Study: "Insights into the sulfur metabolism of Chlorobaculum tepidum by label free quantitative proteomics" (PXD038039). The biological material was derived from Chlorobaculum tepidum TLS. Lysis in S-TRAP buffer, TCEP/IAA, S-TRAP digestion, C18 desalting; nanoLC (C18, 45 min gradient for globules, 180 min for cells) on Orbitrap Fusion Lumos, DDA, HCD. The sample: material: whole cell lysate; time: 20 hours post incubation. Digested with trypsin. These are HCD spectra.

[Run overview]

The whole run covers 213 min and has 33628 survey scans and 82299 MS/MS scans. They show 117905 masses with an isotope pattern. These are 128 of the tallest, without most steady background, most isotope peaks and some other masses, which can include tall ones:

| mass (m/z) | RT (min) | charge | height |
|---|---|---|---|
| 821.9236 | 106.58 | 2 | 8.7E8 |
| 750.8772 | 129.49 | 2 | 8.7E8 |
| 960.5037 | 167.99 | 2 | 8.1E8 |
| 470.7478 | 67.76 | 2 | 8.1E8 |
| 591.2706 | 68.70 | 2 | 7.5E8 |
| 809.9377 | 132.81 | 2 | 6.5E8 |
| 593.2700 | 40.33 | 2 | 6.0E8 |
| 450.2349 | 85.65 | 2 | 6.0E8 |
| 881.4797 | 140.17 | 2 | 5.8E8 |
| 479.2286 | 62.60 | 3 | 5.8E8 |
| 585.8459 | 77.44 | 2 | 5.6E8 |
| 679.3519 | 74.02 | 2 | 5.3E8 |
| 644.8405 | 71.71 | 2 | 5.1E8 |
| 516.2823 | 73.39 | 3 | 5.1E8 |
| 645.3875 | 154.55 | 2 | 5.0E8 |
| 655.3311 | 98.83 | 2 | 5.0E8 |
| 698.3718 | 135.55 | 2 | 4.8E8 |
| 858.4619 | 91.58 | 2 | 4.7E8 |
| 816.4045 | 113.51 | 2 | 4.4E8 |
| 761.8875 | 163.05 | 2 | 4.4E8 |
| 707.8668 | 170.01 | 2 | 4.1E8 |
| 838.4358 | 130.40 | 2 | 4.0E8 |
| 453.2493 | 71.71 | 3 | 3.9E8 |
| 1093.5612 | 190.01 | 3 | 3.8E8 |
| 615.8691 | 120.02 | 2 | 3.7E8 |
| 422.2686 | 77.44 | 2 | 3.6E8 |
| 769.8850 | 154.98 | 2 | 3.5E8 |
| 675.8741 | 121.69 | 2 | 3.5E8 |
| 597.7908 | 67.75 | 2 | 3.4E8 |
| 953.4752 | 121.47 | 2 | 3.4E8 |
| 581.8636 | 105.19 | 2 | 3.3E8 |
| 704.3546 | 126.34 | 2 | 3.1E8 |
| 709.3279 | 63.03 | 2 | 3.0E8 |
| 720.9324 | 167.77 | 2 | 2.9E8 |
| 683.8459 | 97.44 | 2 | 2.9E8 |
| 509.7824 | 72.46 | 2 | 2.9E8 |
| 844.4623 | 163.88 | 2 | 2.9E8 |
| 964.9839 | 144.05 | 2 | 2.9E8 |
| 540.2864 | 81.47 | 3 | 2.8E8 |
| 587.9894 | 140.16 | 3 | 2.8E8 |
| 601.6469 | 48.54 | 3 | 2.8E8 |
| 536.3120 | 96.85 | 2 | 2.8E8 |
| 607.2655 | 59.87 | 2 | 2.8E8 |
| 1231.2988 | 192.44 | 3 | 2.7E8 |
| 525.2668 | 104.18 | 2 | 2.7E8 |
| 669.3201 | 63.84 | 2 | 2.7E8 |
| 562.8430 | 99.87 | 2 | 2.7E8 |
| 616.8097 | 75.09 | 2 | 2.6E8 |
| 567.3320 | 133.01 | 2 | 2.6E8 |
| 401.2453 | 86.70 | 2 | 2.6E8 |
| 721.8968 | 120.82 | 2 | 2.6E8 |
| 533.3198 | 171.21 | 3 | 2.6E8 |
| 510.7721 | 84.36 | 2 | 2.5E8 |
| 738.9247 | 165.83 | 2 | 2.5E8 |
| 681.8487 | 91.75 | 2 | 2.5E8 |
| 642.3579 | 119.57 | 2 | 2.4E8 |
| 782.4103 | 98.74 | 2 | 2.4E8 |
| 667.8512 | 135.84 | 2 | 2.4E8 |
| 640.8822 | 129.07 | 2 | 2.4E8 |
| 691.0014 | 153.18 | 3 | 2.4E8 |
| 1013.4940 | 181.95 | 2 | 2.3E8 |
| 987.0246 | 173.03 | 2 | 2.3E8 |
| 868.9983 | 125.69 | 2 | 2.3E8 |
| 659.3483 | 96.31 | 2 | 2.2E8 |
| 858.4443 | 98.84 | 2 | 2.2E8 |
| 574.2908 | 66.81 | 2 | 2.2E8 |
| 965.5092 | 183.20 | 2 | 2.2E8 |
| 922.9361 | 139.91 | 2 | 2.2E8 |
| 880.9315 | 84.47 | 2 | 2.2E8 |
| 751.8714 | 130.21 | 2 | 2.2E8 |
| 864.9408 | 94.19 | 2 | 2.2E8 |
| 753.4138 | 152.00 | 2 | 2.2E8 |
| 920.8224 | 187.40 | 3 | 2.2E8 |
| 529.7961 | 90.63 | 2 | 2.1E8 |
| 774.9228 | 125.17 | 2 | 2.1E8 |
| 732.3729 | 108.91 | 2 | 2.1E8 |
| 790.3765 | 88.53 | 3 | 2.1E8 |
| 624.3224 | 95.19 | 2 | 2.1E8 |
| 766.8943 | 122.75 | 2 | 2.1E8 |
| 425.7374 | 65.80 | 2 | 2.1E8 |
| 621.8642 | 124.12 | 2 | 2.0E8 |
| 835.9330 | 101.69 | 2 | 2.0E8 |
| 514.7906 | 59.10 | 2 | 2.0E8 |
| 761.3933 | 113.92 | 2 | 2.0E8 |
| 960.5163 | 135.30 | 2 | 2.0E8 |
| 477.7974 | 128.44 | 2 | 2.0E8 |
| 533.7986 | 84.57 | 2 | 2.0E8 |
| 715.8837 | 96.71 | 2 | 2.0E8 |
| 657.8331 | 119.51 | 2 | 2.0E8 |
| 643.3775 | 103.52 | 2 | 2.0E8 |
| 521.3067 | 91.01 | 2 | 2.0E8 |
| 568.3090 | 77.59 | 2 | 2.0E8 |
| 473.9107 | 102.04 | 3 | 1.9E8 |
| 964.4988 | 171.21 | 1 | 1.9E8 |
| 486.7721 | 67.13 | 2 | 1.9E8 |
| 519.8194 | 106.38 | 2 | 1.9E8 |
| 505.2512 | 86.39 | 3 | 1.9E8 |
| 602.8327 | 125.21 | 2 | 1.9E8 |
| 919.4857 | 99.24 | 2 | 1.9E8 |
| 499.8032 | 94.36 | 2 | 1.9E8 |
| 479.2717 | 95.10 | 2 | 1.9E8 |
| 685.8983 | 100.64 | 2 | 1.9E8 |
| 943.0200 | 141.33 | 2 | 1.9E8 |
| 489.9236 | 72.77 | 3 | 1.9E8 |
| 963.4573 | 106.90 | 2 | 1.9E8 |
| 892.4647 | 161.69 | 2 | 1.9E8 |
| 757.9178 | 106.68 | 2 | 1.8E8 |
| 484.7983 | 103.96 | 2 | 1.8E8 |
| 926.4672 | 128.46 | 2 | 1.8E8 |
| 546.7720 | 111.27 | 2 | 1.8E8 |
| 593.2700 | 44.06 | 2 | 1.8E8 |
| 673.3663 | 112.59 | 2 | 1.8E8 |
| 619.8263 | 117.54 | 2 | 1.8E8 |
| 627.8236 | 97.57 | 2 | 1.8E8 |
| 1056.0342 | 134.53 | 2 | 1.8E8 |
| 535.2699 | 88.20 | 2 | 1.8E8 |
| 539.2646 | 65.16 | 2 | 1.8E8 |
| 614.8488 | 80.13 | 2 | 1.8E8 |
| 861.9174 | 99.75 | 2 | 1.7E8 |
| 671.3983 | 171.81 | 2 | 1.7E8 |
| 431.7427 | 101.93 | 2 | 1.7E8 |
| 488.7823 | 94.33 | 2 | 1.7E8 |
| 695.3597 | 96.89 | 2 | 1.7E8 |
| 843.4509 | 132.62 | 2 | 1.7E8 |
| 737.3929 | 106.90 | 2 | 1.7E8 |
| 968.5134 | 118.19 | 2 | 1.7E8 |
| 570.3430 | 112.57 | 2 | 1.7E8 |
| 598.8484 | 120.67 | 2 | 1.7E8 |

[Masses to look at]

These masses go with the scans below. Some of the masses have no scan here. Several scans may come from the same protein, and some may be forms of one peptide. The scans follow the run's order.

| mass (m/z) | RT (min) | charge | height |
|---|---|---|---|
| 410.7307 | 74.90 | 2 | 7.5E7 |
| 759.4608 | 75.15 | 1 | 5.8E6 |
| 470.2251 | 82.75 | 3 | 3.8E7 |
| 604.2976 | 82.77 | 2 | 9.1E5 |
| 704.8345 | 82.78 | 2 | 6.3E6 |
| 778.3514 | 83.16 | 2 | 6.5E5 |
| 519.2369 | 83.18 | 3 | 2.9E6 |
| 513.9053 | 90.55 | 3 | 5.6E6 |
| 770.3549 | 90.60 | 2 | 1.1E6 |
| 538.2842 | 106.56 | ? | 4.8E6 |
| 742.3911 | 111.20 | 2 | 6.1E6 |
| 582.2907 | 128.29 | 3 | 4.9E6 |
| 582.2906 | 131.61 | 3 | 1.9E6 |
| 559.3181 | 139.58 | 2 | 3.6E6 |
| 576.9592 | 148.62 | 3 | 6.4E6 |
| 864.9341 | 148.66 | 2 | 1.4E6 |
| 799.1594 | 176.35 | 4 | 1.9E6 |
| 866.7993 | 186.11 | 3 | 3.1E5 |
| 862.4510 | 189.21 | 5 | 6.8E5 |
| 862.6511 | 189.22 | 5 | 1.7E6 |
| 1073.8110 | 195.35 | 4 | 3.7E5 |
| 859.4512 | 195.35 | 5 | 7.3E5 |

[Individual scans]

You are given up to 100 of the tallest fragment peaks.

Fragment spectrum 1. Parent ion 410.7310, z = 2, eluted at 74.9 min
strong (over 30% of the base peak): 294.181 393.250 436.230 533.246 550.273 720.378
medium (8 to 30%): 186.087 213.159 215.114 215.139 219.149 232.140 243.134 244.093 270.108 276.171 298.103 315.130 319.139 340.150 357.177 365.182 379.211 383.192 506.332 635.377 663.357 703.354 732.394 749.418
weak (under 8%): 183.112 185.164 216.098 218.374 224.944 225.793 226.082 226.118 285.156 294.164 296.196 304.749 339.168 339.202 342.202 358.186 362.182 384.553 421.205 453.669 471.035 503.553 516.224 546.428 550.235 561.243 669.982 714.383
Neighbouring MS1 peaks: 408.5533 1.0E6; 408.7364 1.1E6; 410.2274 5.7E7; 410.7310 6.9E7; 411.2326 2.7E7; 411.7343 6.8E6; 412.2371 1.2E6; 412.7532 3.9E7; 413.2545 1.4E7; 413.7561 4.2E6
Peaks accounted for: 186.09 [b2], 276.17 [y2-H2O], 294.18 [y2], 298.10 [b3-NH3], 315.13 [b3], 339.17 [int NEL-H2O], 342.20 [int ELV], 357.18 [int NEL], 393.25 [y3], 506.33 [y4], 635.38 [y5], 732.39 [y6-NH3], 749.42 [y6]
Putative peptide: ANELVFK
Confidence in the match: 0.99
Also possible: n/a
Probable co-eluting peptide: VGINGFGR, charge 2, m/z 410.23; its peaks: 232.14 [y2], 379.21 [y3], 436.23 [y4], 550.27 [y5], 663.36 [y6], 720.38 [y7]

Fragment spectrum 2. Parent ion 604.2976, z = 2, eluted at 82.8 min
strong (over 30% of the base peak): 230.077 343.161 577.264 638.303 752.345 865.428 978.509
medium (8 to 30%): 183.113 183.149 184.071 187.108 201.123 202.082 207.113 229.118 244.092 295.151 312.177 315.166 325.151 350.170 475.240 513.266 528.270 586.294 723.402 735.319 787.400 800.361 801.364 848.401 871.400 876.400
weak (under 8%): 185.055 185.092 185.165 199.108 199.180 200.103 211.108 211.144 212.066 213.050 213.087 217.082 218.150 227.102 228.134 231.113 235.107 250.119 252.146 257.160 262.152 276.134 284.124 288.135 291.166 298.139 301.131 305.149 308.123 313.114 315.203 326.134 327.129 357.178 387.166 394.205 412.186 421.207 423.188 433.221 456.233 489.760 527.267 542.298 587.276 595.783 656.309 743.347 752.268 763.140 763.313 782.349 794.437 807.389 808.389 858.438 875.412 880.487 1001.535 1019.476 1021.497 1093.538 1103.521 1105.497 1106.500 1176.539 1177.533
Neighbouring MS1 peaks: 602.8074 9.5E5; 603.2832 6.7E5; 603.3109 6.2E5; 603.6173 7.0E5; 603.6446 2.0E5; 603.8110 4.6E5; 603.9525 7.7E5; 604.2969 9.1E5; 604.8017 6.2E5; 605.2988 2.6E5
Peaks accounted for: 201.12 [int DL-CO], 202.08 [a2], 212.07 [b2-H2O], 213.05 [b2-NH3], 228.13 [int LN], 229.12 [int DL], 230.08 [b2], 295.15 [y2-NH3], 301.13 [int YH], 312.18 [y2], 315.17 [a3], 325.15 [b3-H2O], 326.13 [b3-NH3], 343.16 [b3], 433.22 [y6^2], 475.24 [y3], 489.76 [y7^2], 595.78 [precursor-NH3^2], 638.30 [y4], 735.32 [y5-NH3], 752.35 [y5], 848.40 [y6-NH3], 865.43 [y6], 978.51 [y7], 1093.54 [y8]
Putative peptide: NDLLNYYHR
Confidence in the match: 0.99
Also possible: n/a

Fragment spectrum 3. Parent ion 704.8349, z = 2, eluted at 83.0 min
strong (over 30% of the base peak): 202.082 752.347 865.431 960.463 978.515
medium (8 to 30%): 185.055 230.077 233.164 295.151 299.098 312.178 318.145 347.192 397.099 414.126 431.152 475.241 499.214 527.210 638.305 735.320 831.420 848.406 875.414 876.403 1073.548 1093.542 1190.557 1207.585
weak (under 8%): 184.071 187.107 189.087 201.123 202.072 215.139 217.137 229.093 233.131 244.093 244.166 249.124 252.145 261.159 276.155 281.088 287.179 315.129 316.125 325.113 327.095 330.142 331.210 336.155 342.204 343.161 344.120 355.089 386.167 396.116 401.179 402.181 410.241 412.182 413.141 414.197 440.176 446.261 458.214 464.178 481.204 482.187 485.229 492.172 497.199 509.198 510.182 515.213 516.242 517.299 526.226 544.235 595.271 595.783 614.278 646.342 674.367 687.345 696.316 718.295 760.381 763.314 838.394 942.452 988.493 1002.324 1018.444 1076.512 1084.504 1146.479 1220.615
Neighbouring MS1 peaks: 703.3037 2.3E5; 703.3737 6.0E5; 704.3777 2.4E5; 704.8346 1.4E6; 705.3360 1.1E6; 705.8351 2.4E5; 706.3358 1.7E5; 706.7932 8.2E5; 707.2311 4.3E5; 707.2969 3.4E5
Compared with scan 2, this peptide measures about 201.07 Da heavier. Recurring here: scan 2's y2, y3, y4, y5, y6, y7 and y8. Moved by the same mass: that scan's b2 to 431.15 (b4 here), b3 to 544.24 (b5 here).
Peaks accounted for: 184.07 [b2-H2O], 185.06 [b2-NH3], 202.08 [b2], 229.09 [int NN], 230.08 [int ND], 295.15 [y2-NH3], 299.10 [b3-NH3], 312.18 [y2], 316.13 [b3], 342.20 [int DLL], 343.16 [int NDL], 344.12 [int NND], 413.14 [b4-H2O], 414.13 [b4-NH3], 431.15 [b4], 458.21 [y3-NH3], 475.24 [y3], 516.24 [a5], 526.23 [b5-H2O], 527.21 [b5-NH3], 544.24 [b5], 595.78 [y9-NH3^2], 638.31 [y4], 696.32 [precursor-NH3^2], 735.32 [y5-NH3], 752.35 [y5], 848.41 [y6-NH3], 865.43 [y6], 978.52 [y7], 1076.51 [y8-NH3], 1093.54 [y8], 1190.56 [y9-NH3], 1207.59 [y9]
Putative peptide: SNNDLLNYYHR
Confidence in the match: 0.99
Also possible: n/a

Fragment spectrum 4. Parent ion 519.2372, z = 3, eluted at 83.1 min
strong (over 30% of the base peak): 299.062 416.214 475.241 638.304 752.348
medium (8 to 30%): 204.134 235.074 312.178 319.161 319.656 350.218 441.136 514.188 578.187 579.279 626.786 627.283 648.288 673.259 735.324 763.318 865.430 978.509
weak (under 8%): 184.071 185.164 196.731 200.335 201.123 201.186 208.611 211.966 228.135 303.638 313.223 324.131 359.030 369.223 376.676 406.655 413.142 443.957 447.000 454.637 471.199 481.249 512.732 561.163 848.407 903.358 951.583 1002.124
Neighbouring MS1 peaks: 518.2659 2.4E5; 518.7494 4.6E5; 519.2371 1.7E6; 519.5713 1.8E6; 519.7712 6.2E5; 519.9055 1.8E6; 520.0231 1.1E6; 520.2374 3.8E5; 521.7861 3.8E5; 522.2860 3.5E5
Compared with scan 3, this peptide measures about 147.03 Da heavier. Shared peaks include scan 3's y2, y3, y4, y5, y6 and y7. Moved by the same mass: that scan's b4 to 578.19 (b5 here).
Peaks accounted for: 228.14 [int LN], 235.07 [b2], 312.18 [y2], 319.66 [y4^2], 376.68 [y5^2], 475.24 [y3], 481.25 [y7-NH3^2], 514.19 [b5-CH4SO], 561.16 [b5-NH3], 578.19 [b5], 638.30 [y4], 673.26 [b6-H2O], 735.32 [y5-NH3], 752.35 [y5], 848.41 [y6-NH3], 865.43 [y6], 978.51 [y7]
Putative peptide: M[Oxidation]SNNDLLNYYHR
Confidence in the match: 0.99
Also possible: n/a
Probable co-eluting peptide: LVHSSESHM[Oxidation]IDLQYPDGK, charge 4, m/z 518.75; its peaks: 204.13 [y2], 319.16 [y3], 350.22 [b3], 416.21 [y4], 579.28 [y5]

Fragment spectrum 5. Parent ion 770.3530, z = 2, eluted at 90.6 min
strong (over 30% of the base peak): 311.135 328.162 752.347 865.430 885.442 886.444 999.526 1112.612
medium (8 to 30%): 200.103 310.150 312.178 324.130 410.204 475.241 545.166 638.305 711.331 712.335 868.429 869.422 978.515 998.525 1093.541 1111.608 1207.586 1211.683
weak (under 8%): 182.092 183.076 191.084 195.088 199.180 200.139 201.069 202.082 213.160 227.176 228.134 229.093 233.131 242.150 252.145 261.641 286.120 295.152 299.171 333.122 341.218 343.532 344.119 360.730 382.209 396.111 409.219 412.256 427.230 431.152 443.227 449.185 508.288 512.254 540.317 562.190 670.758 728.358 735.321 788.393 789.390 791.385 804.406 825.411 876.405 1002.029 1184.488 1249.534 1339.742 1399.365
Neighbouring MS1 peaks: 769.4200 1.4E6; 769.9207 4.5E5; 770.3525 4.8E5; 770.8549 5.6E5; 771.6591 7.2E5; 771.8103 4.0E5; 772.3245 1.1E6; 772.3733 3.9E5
Against scan 4, the neutral mass is about 16.00 Da lighter. Shared peaks include that scan's y2, y3, y4, y5, y6 and y7. Moved by the same mass: scan 4's b5 to 562.19.
Peaks accounted for: 191.08 [a2], 201.07 [b2-H2O], 295.15 [y2-NH3], 312.18 [y2], 333.12 [b3], 341.22 [int LLN], 344.12 [int NND], 431.15 [int SNND], 475.24 [y3], 545.17 [b5-NH3], 562.19 [b5], 638.31 [y4], 735.32 [y5-NH3], 752.35 [y5], 865.43 [y6], 978.52 [y7], 1093.54 [y8], 1207.59 [y9]
Putative peptide: MSNNDLLNYYHR
Confidence in the match: 0.99
Also possible: n/a
Probable co-eluting peptide: QAQVLLPPSQSVDR, charge 2, m/z 769.42; its peaks: 200.10 [b2], 328.16 [b3], 427.23 [b4], 540.32 [b5], 788.39 [y7], 885.44 [y8], 998.53 [y9], 1111.61 [y10]

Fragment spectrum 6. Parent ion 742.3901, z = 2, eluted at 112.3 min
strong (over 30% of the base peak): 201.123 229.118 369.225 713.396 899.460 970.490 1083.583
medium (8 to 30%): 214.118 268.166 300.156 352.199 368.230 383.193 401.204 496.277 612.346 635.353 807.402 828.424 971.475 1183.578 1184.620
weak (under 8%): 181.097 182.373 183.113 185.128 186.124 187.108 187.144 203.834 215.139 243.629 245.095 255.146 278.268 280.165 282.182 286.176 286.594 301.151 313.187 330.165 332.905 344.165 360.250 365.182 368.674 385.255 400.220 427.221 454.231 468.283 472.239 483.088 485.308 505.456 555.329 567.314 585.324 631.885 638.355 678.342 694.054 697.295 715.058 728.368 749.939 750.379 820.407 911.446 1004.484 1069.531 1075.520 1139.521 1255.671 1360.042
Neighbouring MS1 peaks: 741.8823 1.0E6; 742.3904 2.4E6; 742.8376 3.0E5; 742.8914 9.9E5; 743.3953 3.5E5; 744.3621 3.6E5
Peaks accounted for: 185.13 [int LA], 187.11 [int SV], 187.14 [int TL-CO], 201.12 [a2], 215.14 [int TL], 229.12 [b2], 255.15 [y2-NH3], 268.17 [int LAT-H2O], 286.18 [int LAT], 300.16 [b3], 352.20 [y3-NH3], 369.23 [y3], 383.19 [b4-H2O], 401.20 [b4], 496.28 [b5-H2O], 555.33 [y5], 567.31 [b6-H2O], 585.32 [b6], 612.35 [y6], 638.36 [b7-H2O], 713.40 [y7], 828.42 [y8], 899.46 [y9], 911.45 [b10-H2O], 970.49 [y10], 1083.58 [y11], 1184.62 [y12], 1255.67 [y13]
Putative peptide: DLATLAADTGSVPPR
Confidence in the match: 0.99
Also possible: n/a

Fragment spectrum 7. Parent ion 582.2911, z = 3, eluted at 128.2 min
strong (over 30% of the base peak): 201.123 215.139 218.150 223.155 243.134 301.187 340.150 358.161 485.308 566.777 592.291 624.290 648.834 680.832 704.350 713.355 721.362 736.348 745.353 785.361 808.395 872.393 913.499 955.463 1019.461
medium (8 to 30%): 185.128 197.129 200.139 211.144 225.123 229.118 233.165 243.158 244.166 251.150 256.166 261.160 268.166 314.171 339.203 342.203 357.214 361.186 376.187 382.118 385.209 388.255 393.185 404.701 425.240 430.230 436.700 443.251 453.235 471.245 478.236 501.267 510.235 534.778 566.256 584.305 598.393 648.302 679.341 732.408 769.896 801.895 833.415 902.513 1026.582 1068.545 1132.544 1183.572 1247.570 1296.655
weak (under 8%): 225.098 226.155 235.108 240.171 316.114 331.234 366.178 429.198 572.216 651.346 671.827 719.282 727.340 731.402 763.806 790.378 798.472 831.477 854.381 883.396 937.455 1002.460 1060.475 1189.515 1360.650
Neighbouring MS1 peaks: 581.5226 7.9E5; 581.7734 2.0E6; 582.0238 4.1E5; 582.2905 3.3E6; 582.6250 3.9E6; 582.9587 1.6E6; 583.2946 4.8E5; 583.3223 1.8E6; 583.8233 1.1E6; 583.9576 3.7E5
Peaks accounted for: 226.16 [y2-H2O], 244.17 [y2], 256.17 [b3], 301.19 [y3], 314.17 [int AIE], 340.15 [int ELD-H2O], 342.20 [int LDL], 357.21 [a4], 358.16 [int ELD], 361.19 [y7-CH4SO^2], 376.19 [int DLF], 385.21 [b4], 393.19 [y7^2], 404.70 [y8-CH4SO^2], 430.23 [y4], 436.70 [y8^2], 471.25 [int IELD], 478.24 [y9-CH4SO^2], 501.27 [y5], 510.24 [y9^2], 534.78 [y10-CH4SO^2], 566.78 [y10^2], 584.31 [y6-CH4SO], 592.29 [y11-CH4SO^2], 624.29 [y11^2], 648.30 [y6], 648.83 [y12-CH4SO^2], 671.83 [y12-H2O^2], 680.83 [y12^2], 713.36 [y13-CH4SO^2], 721.36 [y7-CH4SO], 736.35 [y13-H2O^2], 745.35 [y13^2], 769.90 [y14-CH4SO^2], 785.36 [y7], 801.90 [y14^2], 808.40 [y8-CH4SO], 854.38 [y8-H2O], 872.39 [y8], 955.46 [y9-CH4SO], 1019.46 [y9], 1068.55 [y10-CH4SO], 1132.54 [y10], 1183.57 [y11-CH4SO], 1247.57 [y11], 1296.66 [y12-CH4SO], 1360.65 [y12]
Putative peptide: AAIELDLFSHM[Oxidation]AEGPK
Confidence in the match: 0.99
Also possible: n/a

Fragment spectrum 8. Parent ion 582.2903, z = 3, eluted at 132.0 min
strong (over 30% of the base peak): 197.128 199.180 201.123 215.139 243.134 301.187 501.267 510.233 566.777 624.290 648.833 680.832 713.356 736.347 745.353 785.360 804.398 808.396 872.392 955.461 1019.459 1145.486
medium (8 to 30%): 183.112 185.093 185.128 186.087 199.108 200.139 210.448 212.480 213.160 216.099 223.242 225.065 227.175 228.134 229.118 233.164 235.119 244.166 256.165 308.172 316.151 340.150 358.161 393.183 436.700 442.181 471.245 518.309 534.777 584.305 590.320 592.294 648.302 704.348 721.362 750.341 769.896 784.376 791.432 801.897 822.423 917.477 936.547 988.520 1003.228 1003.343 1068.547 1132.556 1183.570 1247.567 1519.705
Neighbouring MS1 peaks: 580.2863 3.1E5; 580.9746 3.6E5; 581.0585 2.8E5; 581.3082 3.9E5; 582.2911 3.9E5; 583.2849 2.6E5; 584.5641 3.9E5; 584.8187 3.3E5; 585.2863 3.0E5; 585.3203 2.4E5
Same precursor as scan 7, but 4 min later. Shared peaks include that scan's y9, y9^2, y10^2, y11, y11^2, y12^2, y13^2 and y14^2.
Peaks accounted for: 244.17 [y2], 256.17 [b3], 301.19 [y3], 340.15 [int ELD-H2O], 358.16 [int ELD], 393.18 [y7^2], 436.70 [y8^2], 471.25 [int IELD], 501.27 [y5], 510.23 [y9^2], 534.78 [y10-CH4SO^2], 566.78 [y10^2], 584.31 [y6-CH4SO], 592.29 [y11-CH4SO^2], 624.29 [y11^2], 648.30 [y6], 648.83 [y12-CH4SO^2], 680.83 [y12^2], 713.36 [y13-CH4SO^2], 721.36 [y7-CH4SO], 736.35 [y13-H2O^2], 745.35 [y13^2], 769.90 [y14-CH4SO^2], 785.36 [y7], 801.90 [y14^2], 808.40 [y8-CH4SO], 872.39 [y8], 955.46 [y9-CH4SO], 1019.46 [y9], 1068.55 [y10-CH4SO], 1183.57 [y11-CH4SO], 1247.57 [y11]
Putative peptide: AAIELDLFSHM[Oxidation]AEGPK
Confidence in the match: 0.99
Also possible: n/a

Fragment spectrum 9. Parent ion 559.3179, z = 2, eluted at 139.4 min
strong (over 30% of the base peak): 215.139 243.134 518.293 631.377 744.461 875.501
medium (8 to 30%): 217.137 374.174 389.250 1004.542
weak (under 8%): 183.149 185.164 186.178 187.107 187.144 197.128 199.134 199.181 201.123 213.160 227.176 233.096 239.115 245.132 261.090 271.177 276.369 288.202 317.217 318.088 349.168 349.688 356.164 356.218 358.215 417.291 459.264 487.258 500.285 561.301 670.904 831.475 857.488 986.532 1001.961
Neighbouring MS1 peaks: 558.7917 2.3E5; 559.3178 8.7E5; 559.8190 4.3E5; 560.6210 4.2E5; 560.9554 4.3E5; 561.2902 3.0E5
Peaks accounted for: 199.18 [int LL-CO], 215.14 [a2], 217.14 [int ML-CO], 227.18 [int LL], 233.10 [int EM-CO], 243.13 [b2], 245.13 [int ML], 261.09 [int EM], 271.18 [y2-NH3], 288.20 [y2], 356.16 [b3-H2O], 356.22 [int LLE], 358.22 [int MLL], 374.17 [b3], 389.25 [y3], 459.26 [a4], 487.26 [b4], 500.29 [y4-H2O], 518.29 [y4], 631.38 [y5], 744.46 [y6], 857.49 [y7-H2O], 875.50 [y7], 986.53 [y8-H2O], 1004.54 [y8]
Putative peptide: LEMLLETLR
Confidence in the match: 0.99
Also possible: n/a

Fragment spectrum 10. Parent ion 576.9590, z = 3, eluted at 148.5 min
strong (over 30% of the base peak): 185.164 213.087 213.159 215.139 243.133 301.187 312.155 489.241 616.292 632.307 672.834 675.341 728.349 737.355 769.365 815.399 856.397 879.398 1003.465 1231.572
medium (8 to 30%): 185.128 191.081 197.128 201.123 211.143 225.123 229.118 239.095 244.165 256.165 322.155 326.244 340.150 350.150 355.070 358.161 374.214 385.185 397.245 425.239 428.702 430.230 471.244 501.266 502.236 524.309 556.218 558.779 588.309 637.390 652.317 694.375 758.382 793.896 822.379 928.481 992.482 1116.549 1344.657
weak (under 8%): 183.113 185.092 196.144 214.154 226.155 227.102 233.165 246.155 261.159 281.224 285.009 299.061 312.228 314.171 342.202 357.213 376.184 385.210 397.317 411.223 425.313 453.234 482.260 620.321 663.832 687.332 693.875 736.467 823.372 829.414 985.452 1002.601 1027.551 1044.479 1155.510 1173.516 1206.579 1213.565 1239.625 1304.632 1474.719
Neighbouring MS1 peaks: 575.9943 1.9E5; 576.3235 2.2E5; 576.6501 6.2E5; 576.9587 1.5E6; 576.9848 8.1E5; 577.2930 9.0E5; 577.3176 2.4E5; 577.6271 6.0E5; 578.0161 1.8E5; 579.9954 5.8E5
Compared with scan 8, the neutral mass is about 15.99 Da lighter. Recurring here: that scan's b3, y2, y3 and y5. Shifted by that mass, divided by the ion's charge: scan 8's y6 to 632.31, y7 to 769.37, y7^2 to 385.19, y8 to 856.40, y8^2 to 428.70.
Peaks accounted for: 185.13 [int AI], 201.12 [int LD-CO], 215.14 [int IE-CO], 225.12 [int IE-H2O], 226.16 [y2-H2O], 229.12 [int LD], 233.17 [int LF-CO], 243.13 [int IE], 244.17 [y2], 256.17 [b3], 261.16 [int LF], 301.19 [y3], 314.17 [int AIE], 340.15 [int ELD-H2O], 342.20 [int LDL], 357.21 [a4], 358.16 [int ELD], 376.18 [y7-H2O^2], 385.19 [y7^2], 385.21 [b4], 428.70 [y8^2], 430.23 [y4], 471.24 [int IELD], 501.27 [y5], 502.24 [y9^2], 558.78 [y10^2], 616.29 [y11^2], 632.31 [y6], 663.83 [y12-H2O^2], 672.83 [y12^2], 728.35 [y13-H2O^2], 737.36 [y13^2], 769.37 [y7], 793.90 [y14^2], 829.41 [y15^2], 856.40 [y8], 985.45 [y9-H2O], 1003.47 [y9], 1116.55 [y10], 1213.57 [y11-H2O], 1231.57 [y11], 1344.66 [y12]
Putative peptide: AAIELDLFSHMAEGPK
Confidence in the match: 0.99
Also possible: n/a

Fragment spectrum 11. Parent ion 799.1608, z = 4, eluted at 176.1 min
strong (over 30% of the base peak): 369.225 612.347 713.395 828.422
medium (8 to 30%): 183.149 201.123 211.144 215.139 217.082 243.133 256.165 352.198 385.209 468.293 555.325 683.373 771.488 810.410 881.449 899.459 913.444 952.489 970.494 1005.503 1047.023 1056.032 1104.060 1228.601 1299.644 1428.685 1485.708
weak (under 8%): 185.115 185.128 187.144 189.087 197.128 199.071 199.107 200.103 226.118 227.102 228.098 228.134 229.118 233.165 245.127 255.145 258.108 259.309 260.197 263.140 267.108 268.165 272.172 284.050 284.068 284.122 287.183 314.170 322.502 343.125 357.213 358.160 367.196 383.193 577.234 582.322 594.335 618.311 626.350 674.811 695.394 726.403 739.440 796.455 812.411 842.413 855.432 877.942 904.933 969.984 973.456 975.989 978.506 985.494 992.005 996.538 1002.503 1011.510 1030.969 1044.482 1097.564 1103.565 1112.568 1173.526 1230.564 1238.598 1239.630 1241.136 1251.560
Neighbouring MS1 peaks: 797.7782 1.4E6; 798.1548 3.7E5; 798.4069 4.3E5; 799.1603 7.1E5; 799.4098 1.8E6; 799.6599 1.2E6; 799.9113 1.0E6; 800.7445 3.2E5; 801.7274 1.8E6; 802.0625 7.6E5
Relative to scan 6, this peptide measures about 1709.85 Da heavier. Shared peaks include scan 6's y3, y5, y6, y7, y8, y9 and y10.
Peaks accounted for: 185.12 [y3^2], 185.13 [int AI], 187.14 [int TL-CO], 189.09 [int DT-CO], 197.13 [int VP], 199.07 [int DT-H2O], 201.12 [int LD-CO], 215.14 [int TL], 217.08 [int DT], 229.12 [int LD], 243.13 [int IE], 255.15 [y2-NH3], 256.17 [b3], 258.11 [int AEG], 272.17 [y2], 284.12 [int EGP], 314.17 [int AIE], 352.20 [y3-NH3], 357.21 [a4], 358.16 [int ELD], 367.20 [b4-H2O], 369.23 [y3], 385.21 [b4], 468.29 [y4], 555.33 [y5], 594.34 [y6-H2O], 612.35 [y6], 626.35 [int PKDLAT], 713.40 [y7], 726.40 [b7], 810.41 [y8-H2O], 828.42 [y8], 881.45 [y9-H2O], 899.46 [y9], 904.93 [b17-NH3^2], 913.44 [b17^2], 952.49 [y10-H2O], 969.98 [b18^2], 970.49 [y10], 1005.50 [b19^2], 1047.02 [b20-H2O^2], 1056.03 [b20^2], 1097.56 [b10], 1103.57 [b21-H2O^2], 1104.06 [b21-NH3^2], 1112.57 [b21^2], 1228.60 [b11], 1299.64 [b12], 1428.69 [b13], 1485.71 [b14]
Putative peptide: AAIELDLFSHMAEGPKDLATLAADTGSVPPR
Confidence in the match: 0.99
Also possible: n/a

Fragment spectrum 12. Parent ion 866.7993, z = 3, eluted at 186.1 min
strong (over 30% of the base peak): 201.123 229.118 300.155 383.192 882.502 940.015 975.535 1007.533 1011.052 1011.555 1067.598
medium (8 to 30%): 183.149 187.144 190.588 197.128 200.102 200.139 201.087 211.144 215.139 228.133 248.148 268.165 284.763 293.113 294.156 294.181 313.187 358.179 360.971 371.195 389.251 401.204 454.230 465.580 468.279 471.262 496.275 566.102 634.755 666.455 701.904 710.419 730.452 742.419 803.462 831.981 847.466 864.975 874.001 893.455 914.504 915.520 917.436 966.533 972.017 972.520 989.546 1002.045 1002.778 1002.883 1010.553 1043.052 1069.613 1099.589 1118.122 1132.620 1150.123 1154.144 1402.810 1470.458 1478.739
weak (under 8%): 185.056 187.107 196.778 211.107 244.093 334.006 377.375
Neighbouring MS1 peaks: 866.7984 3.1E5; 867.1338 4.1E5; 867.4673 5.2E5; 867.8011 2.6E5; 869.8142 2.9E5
Against scan 6, this peptide measures about 1114.61 Da heavier. The peaks in common include scan 6's b2, b3 and b4.
Peaks accounted for: 201.12 [a2], 211.11 [b2-H2O], 229.12 [b2], 294.18 [int VPP], 300.16 [b3], 371.20 [int LAAD], 383.19 [b4-H2O], 389.25 [y3], 401.20 [b4], 496.28 [b5-H2O], 710.42 [y12-CH4SO^2], 742.42 [y12^2], 882.50 [y16-CH4SO^2], 914.50 [y16^2], 940.02 [y17-CH4SO^2], 972.02 [y17^2], 972.52 [y17^2+i], 975.54 [y18-CH4SO^2], 1007.53 [y18^2], 1011.05 [y19-CH4SO^2], 1011.56 [y19-CH4SO^2+i], 1043.05 [y19^2], 1067.60 [y20-CH4SO^2], 1099.59 [y20^2], 1118.12 [y21-CH4SO^2], 1150.12 [y21^2]
Putative peptide: DLATLAADTGSVPPRLEM[Oxidation]LLETLR
Confidence in the match: 0.90
Also possible: n/a

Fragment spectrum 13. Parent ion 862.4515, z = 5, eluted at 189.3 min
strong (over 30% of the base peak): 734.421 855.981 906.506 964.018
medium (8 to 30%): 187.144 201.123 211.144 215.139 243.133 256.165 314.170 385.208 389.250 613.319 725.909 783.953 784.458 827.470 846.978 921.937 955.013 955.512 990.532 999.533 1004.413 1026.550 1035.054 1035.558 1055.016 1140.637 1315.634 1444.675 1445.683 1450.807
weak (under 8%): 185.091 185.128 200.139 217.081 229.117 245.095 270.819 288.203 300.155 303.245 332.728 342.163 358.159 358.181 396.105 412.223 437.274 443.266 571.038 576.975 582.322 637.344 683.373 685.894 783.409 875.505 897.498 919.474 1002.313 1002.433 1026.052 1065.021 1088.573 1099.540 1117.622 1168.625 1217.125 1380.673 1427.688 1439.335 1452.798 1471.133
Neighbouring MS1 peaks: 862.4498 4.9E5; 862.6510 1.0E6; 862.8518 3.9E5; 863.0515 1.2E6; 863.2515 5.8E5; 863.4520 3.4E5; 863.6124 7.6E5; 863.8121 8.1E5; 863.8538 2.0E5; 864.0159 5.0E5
Compared with scan 9, this peptide measures about 3190.60 Da heavier. Recurring here: that scan's y2, y3 and y7.
Peaks accounted for: 185.13 [int AI], 187.14 [int TL-CO], 201.12 [int LD-CO], 215.14 [int TL], 217.08 [int DT], 229.12 [int LD], 243.13 [int IE], 256.17 [b3], 288.20 [y2], 300.16 [int DLA], 314.17 [int AIE], 358.16 [int ELD], 385.21 [b4], 389.25 [y3], 613.32 [b6], 685.89 [y11^2], 725.91 [y12-NH3^2], 734.42 [y12^2], 783.95 [y13^2], 784.46 [y13^2+i], 827.47 [y14^2], 846.98 [y15-H2O^2], 855.98 [y15^2], 875.51 [y7], 897.50 [y16-H2O^2], 906.51 [y16^2], 955.01 [y17-H2O^2], 955.51 [y17-H2O^2+i], 964.02 [y17^2], 990.53 [y18-H2O^2], 999.53 [y18^2], 1026.05 [y19-H2O^2], 1026.55 [y19-NH3^2], 1035.05 [y19^2], 1035.56 [y19^2+i], 1055.02 [b20-H2O^2], 1117.62 [y9], 1168.63 [y22-H2O^2], 1315.63 [b12], 1380.67 [b13-CH4SO], 1444.68 [b13], 1445.68 [b13+i], 1450.81 [y12-NH3]
Putative peptide: AAIELDLFSHM[Oxidation]AEGPKDLATLAADTGSVPPRLEMLLETLR
Confidence in the match: 0.90
Also possible: n/a

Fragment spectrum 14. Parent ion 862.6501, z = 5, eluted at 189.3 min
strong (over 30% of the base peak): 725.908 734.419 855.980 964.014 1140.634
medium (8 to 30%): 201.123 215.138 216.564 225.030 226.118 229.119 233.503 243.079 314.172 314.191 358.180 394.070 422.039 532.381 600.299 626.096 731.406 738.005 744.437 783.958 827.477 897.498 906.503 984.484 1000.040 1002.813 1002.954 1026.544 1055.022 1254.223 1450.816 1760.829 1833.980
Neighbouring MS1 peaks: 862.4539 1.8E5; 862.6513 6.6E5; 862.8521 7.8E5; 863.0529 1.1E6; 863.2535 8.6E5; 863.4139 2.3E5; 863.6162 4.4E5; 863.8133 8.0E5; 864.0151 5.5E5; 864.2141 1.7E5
Peaks accounted for: 201.12 [int LD-CO], 215.14 [int TL], 229.12 [int LD], 314.17 [int AIE], 725.91 [y12-NH3^2], 734.42 [y12^2], 783.96 [y13^2], 827.48 [y14^2], 855.98 [y15^2], 897.50 [y16-H2O^2], 906.50 [y16^2], 964.01 [y17^2], 1026.54 [y19-NH3^2], 1055.02 [b20-H2O^2], 1450.82 [y12-NH3]
Putative peptide: AAIELDLFSHM[Oxidation]AEGPKDLATLAADTGSVPPRLEMLLETLR picked at isotope +1
Confidence in the match: 0.55
Also possible: something else [0.45]

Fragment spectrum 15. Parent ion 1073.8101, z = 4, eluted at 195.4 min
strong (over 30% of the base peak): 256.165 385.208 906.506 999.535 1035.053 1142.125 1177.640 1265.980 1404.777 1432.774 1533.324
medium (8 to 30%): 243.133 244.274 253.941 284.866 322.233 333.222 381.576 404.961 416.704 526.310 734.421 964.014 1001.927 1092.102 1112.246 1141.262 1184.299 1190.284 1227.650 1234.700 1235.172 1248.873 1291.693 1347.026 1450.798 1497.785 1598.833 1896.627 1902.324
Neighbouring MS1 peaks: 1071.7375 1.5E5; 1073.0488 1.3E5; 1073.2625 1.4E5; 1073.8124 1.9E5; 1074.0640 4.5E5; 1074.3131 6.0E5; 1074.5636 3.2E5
Compared with scan 13, this peptide measures about 16.01 Da lighter. Shared peaks include scan 13's b3, b4, y12^2, y16^2, y17^2, y18^2 and y19^2.
Peaks accounted for: 243.13 [int IE], 256.17 [b3], 385.21 [b4], 734.42 [y12^2], 906.51 [y16^2], 964.01 [y17^2], 999.54 [y18^2], 1035.05 [y19^2], 1142.13 [y21^2], 1177.64 [y22^2], 1291.69 [y24^2], 1432.77 [y27^2], 1450.80 [y12-NH3]
Putative peptide: AAIELDLFSHMAEGPKDLATLAADTGSVPPRLEMLLETLR
Confidence in the match: 0.90
Also possible: n/a

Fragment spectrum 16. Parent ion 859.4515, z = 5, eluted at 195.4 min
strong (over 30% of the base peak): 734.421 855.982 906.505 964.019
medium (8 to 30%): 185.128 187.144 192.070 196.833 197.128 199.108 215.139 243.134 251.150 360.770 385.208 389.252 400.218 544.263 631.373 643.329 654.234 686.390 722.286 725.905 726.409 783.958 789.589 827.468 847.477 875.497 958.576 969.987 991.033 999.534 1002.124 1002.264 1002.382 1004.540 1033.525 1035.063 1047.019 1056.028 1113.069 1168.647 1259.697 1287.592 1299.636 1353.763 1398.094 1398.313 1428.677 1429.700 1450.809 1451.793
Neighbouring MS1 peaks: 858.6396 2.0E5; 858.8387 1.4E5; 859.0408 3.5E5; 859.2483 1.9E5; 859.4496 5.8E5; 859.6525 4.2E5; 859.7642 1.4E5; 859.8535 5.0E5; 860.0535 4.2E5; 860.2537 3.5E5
Peaks accounted for: 185.13 [int AI], 187.14 [int TL-CO], 197.13 [int VP], 215.14 [int TL], 243.13 [int IE], 385.21 [b4], 389.25 [y3], 631.37 [y5], 725.91 [y12-NH3^2], 726.41 [b7], 734.42 [y12^2], 783.96 [y13^2], 827.47 [y14^2], 847.48 [y15-NH3^2], 855.98 [y15^2], 875.50 [y7], 906.51 [y16^2], 964.02 [y17^2], 969.99 [b18^2], 991.03 [y18-NH3^2], 999.53 [y18^2], 1004.54 [y8], 1035.06 [y19^2], 1047.02 [b20-H2O^2], 1056.03 [b20^2], 1168.65 [y22-H2O^2], 1299.64 [b12], 1353.76 [y11-NH3], 1428.68 [b13], 1450.81 [y12-NH3]
Putative peptide: AAIELDLFSHMAEGPKDLATLAADTGSVPPRLEMLLETLR picked at isotope +1
Confidence in the match: 0.90
Also possible: n/a

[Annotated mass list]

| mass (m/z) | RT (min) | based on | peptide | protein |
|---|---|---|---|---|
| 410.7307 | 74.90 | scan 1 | ANELVFK | bchU |
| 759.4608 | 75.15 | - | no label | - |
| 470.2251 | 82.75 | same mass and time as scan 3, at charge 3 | SNNDLLNYYHR | bchU |
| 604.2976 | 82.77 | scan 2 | NDLLNYYHR | bchU |
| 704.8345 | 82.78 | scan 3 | SNNDLLNYYHR | bchU |
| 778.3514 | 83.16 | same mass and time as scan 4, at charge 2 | M[Oxidation]SNNDLLNYYHR | bchU |
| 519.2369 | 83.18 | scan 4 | M[Oxidation]SNNDLLNYYHR | bchU |
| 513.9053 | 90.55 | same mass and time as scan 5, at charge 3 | MSNNDLLNYYHR | bchU |
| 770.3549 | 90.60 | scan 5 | MSNNDLLNYYHR | bchU |
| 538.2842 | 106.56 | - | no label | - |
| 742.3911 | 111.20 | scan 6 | DLATLAADTGSVPPR | bchU |
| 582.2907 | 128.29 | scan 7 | AAIELDLFSHM[Oxidation]AEGPK | bchU |
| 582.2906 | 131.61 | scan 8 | AAIELDLFSHM[Oxidation]AEGPK | bchU |
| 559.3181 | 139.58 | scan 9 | LEMLLETLR | bchU |
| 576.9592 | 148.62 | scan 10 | AAIELDLFSHMAEGPK | bchU |
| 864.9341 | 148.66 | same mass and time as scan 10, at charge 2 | AAIELDLFSHMAEGPK | bchU |
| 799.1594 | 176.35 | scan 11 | AAIELDLFSHMAEGPKDLATLAADTGSVPPR | bchU |
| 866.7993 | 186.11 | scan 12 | DLATLAADTGSVPPRLEM[Oxidation]LLETLR | bchU |
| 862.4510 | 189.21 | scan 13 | AAIELDLFSHM[Oxidation]AEGPKDLATLAADTGSVPPRLEMLLETLR | bchU |
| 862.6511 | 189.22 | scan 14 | AAIELDLFSHM[Oxidation]AEGPKDLATLAADTGSVPPRLEMLLETLR picked at isotope +1 (uncertain) | bchU, if the peptide is right |
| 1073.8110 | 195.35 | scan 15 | AAIELDLFSHMAEGPKDLATLAADTGSVPPRLEMLLETLR | bchU |
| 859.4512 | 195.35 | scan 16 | AAIELDLFSHMAEGPKDLATLAADTGSVPPRLEMLLETLR picked at isotope +1 | bchU |

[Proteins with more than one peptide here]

- Scans 1, 2, 3, 4, 5, 6, 7, 8, 9, 10, 11, 12, 13, 15 and 16: 10 peptides of Bacteriochlorophyllide d C-20 methyltransferase (bchU, Q8KGE0). These scans cover residues 1-19 and 29-68 of its 338 residues. Scan 14 may belong here too.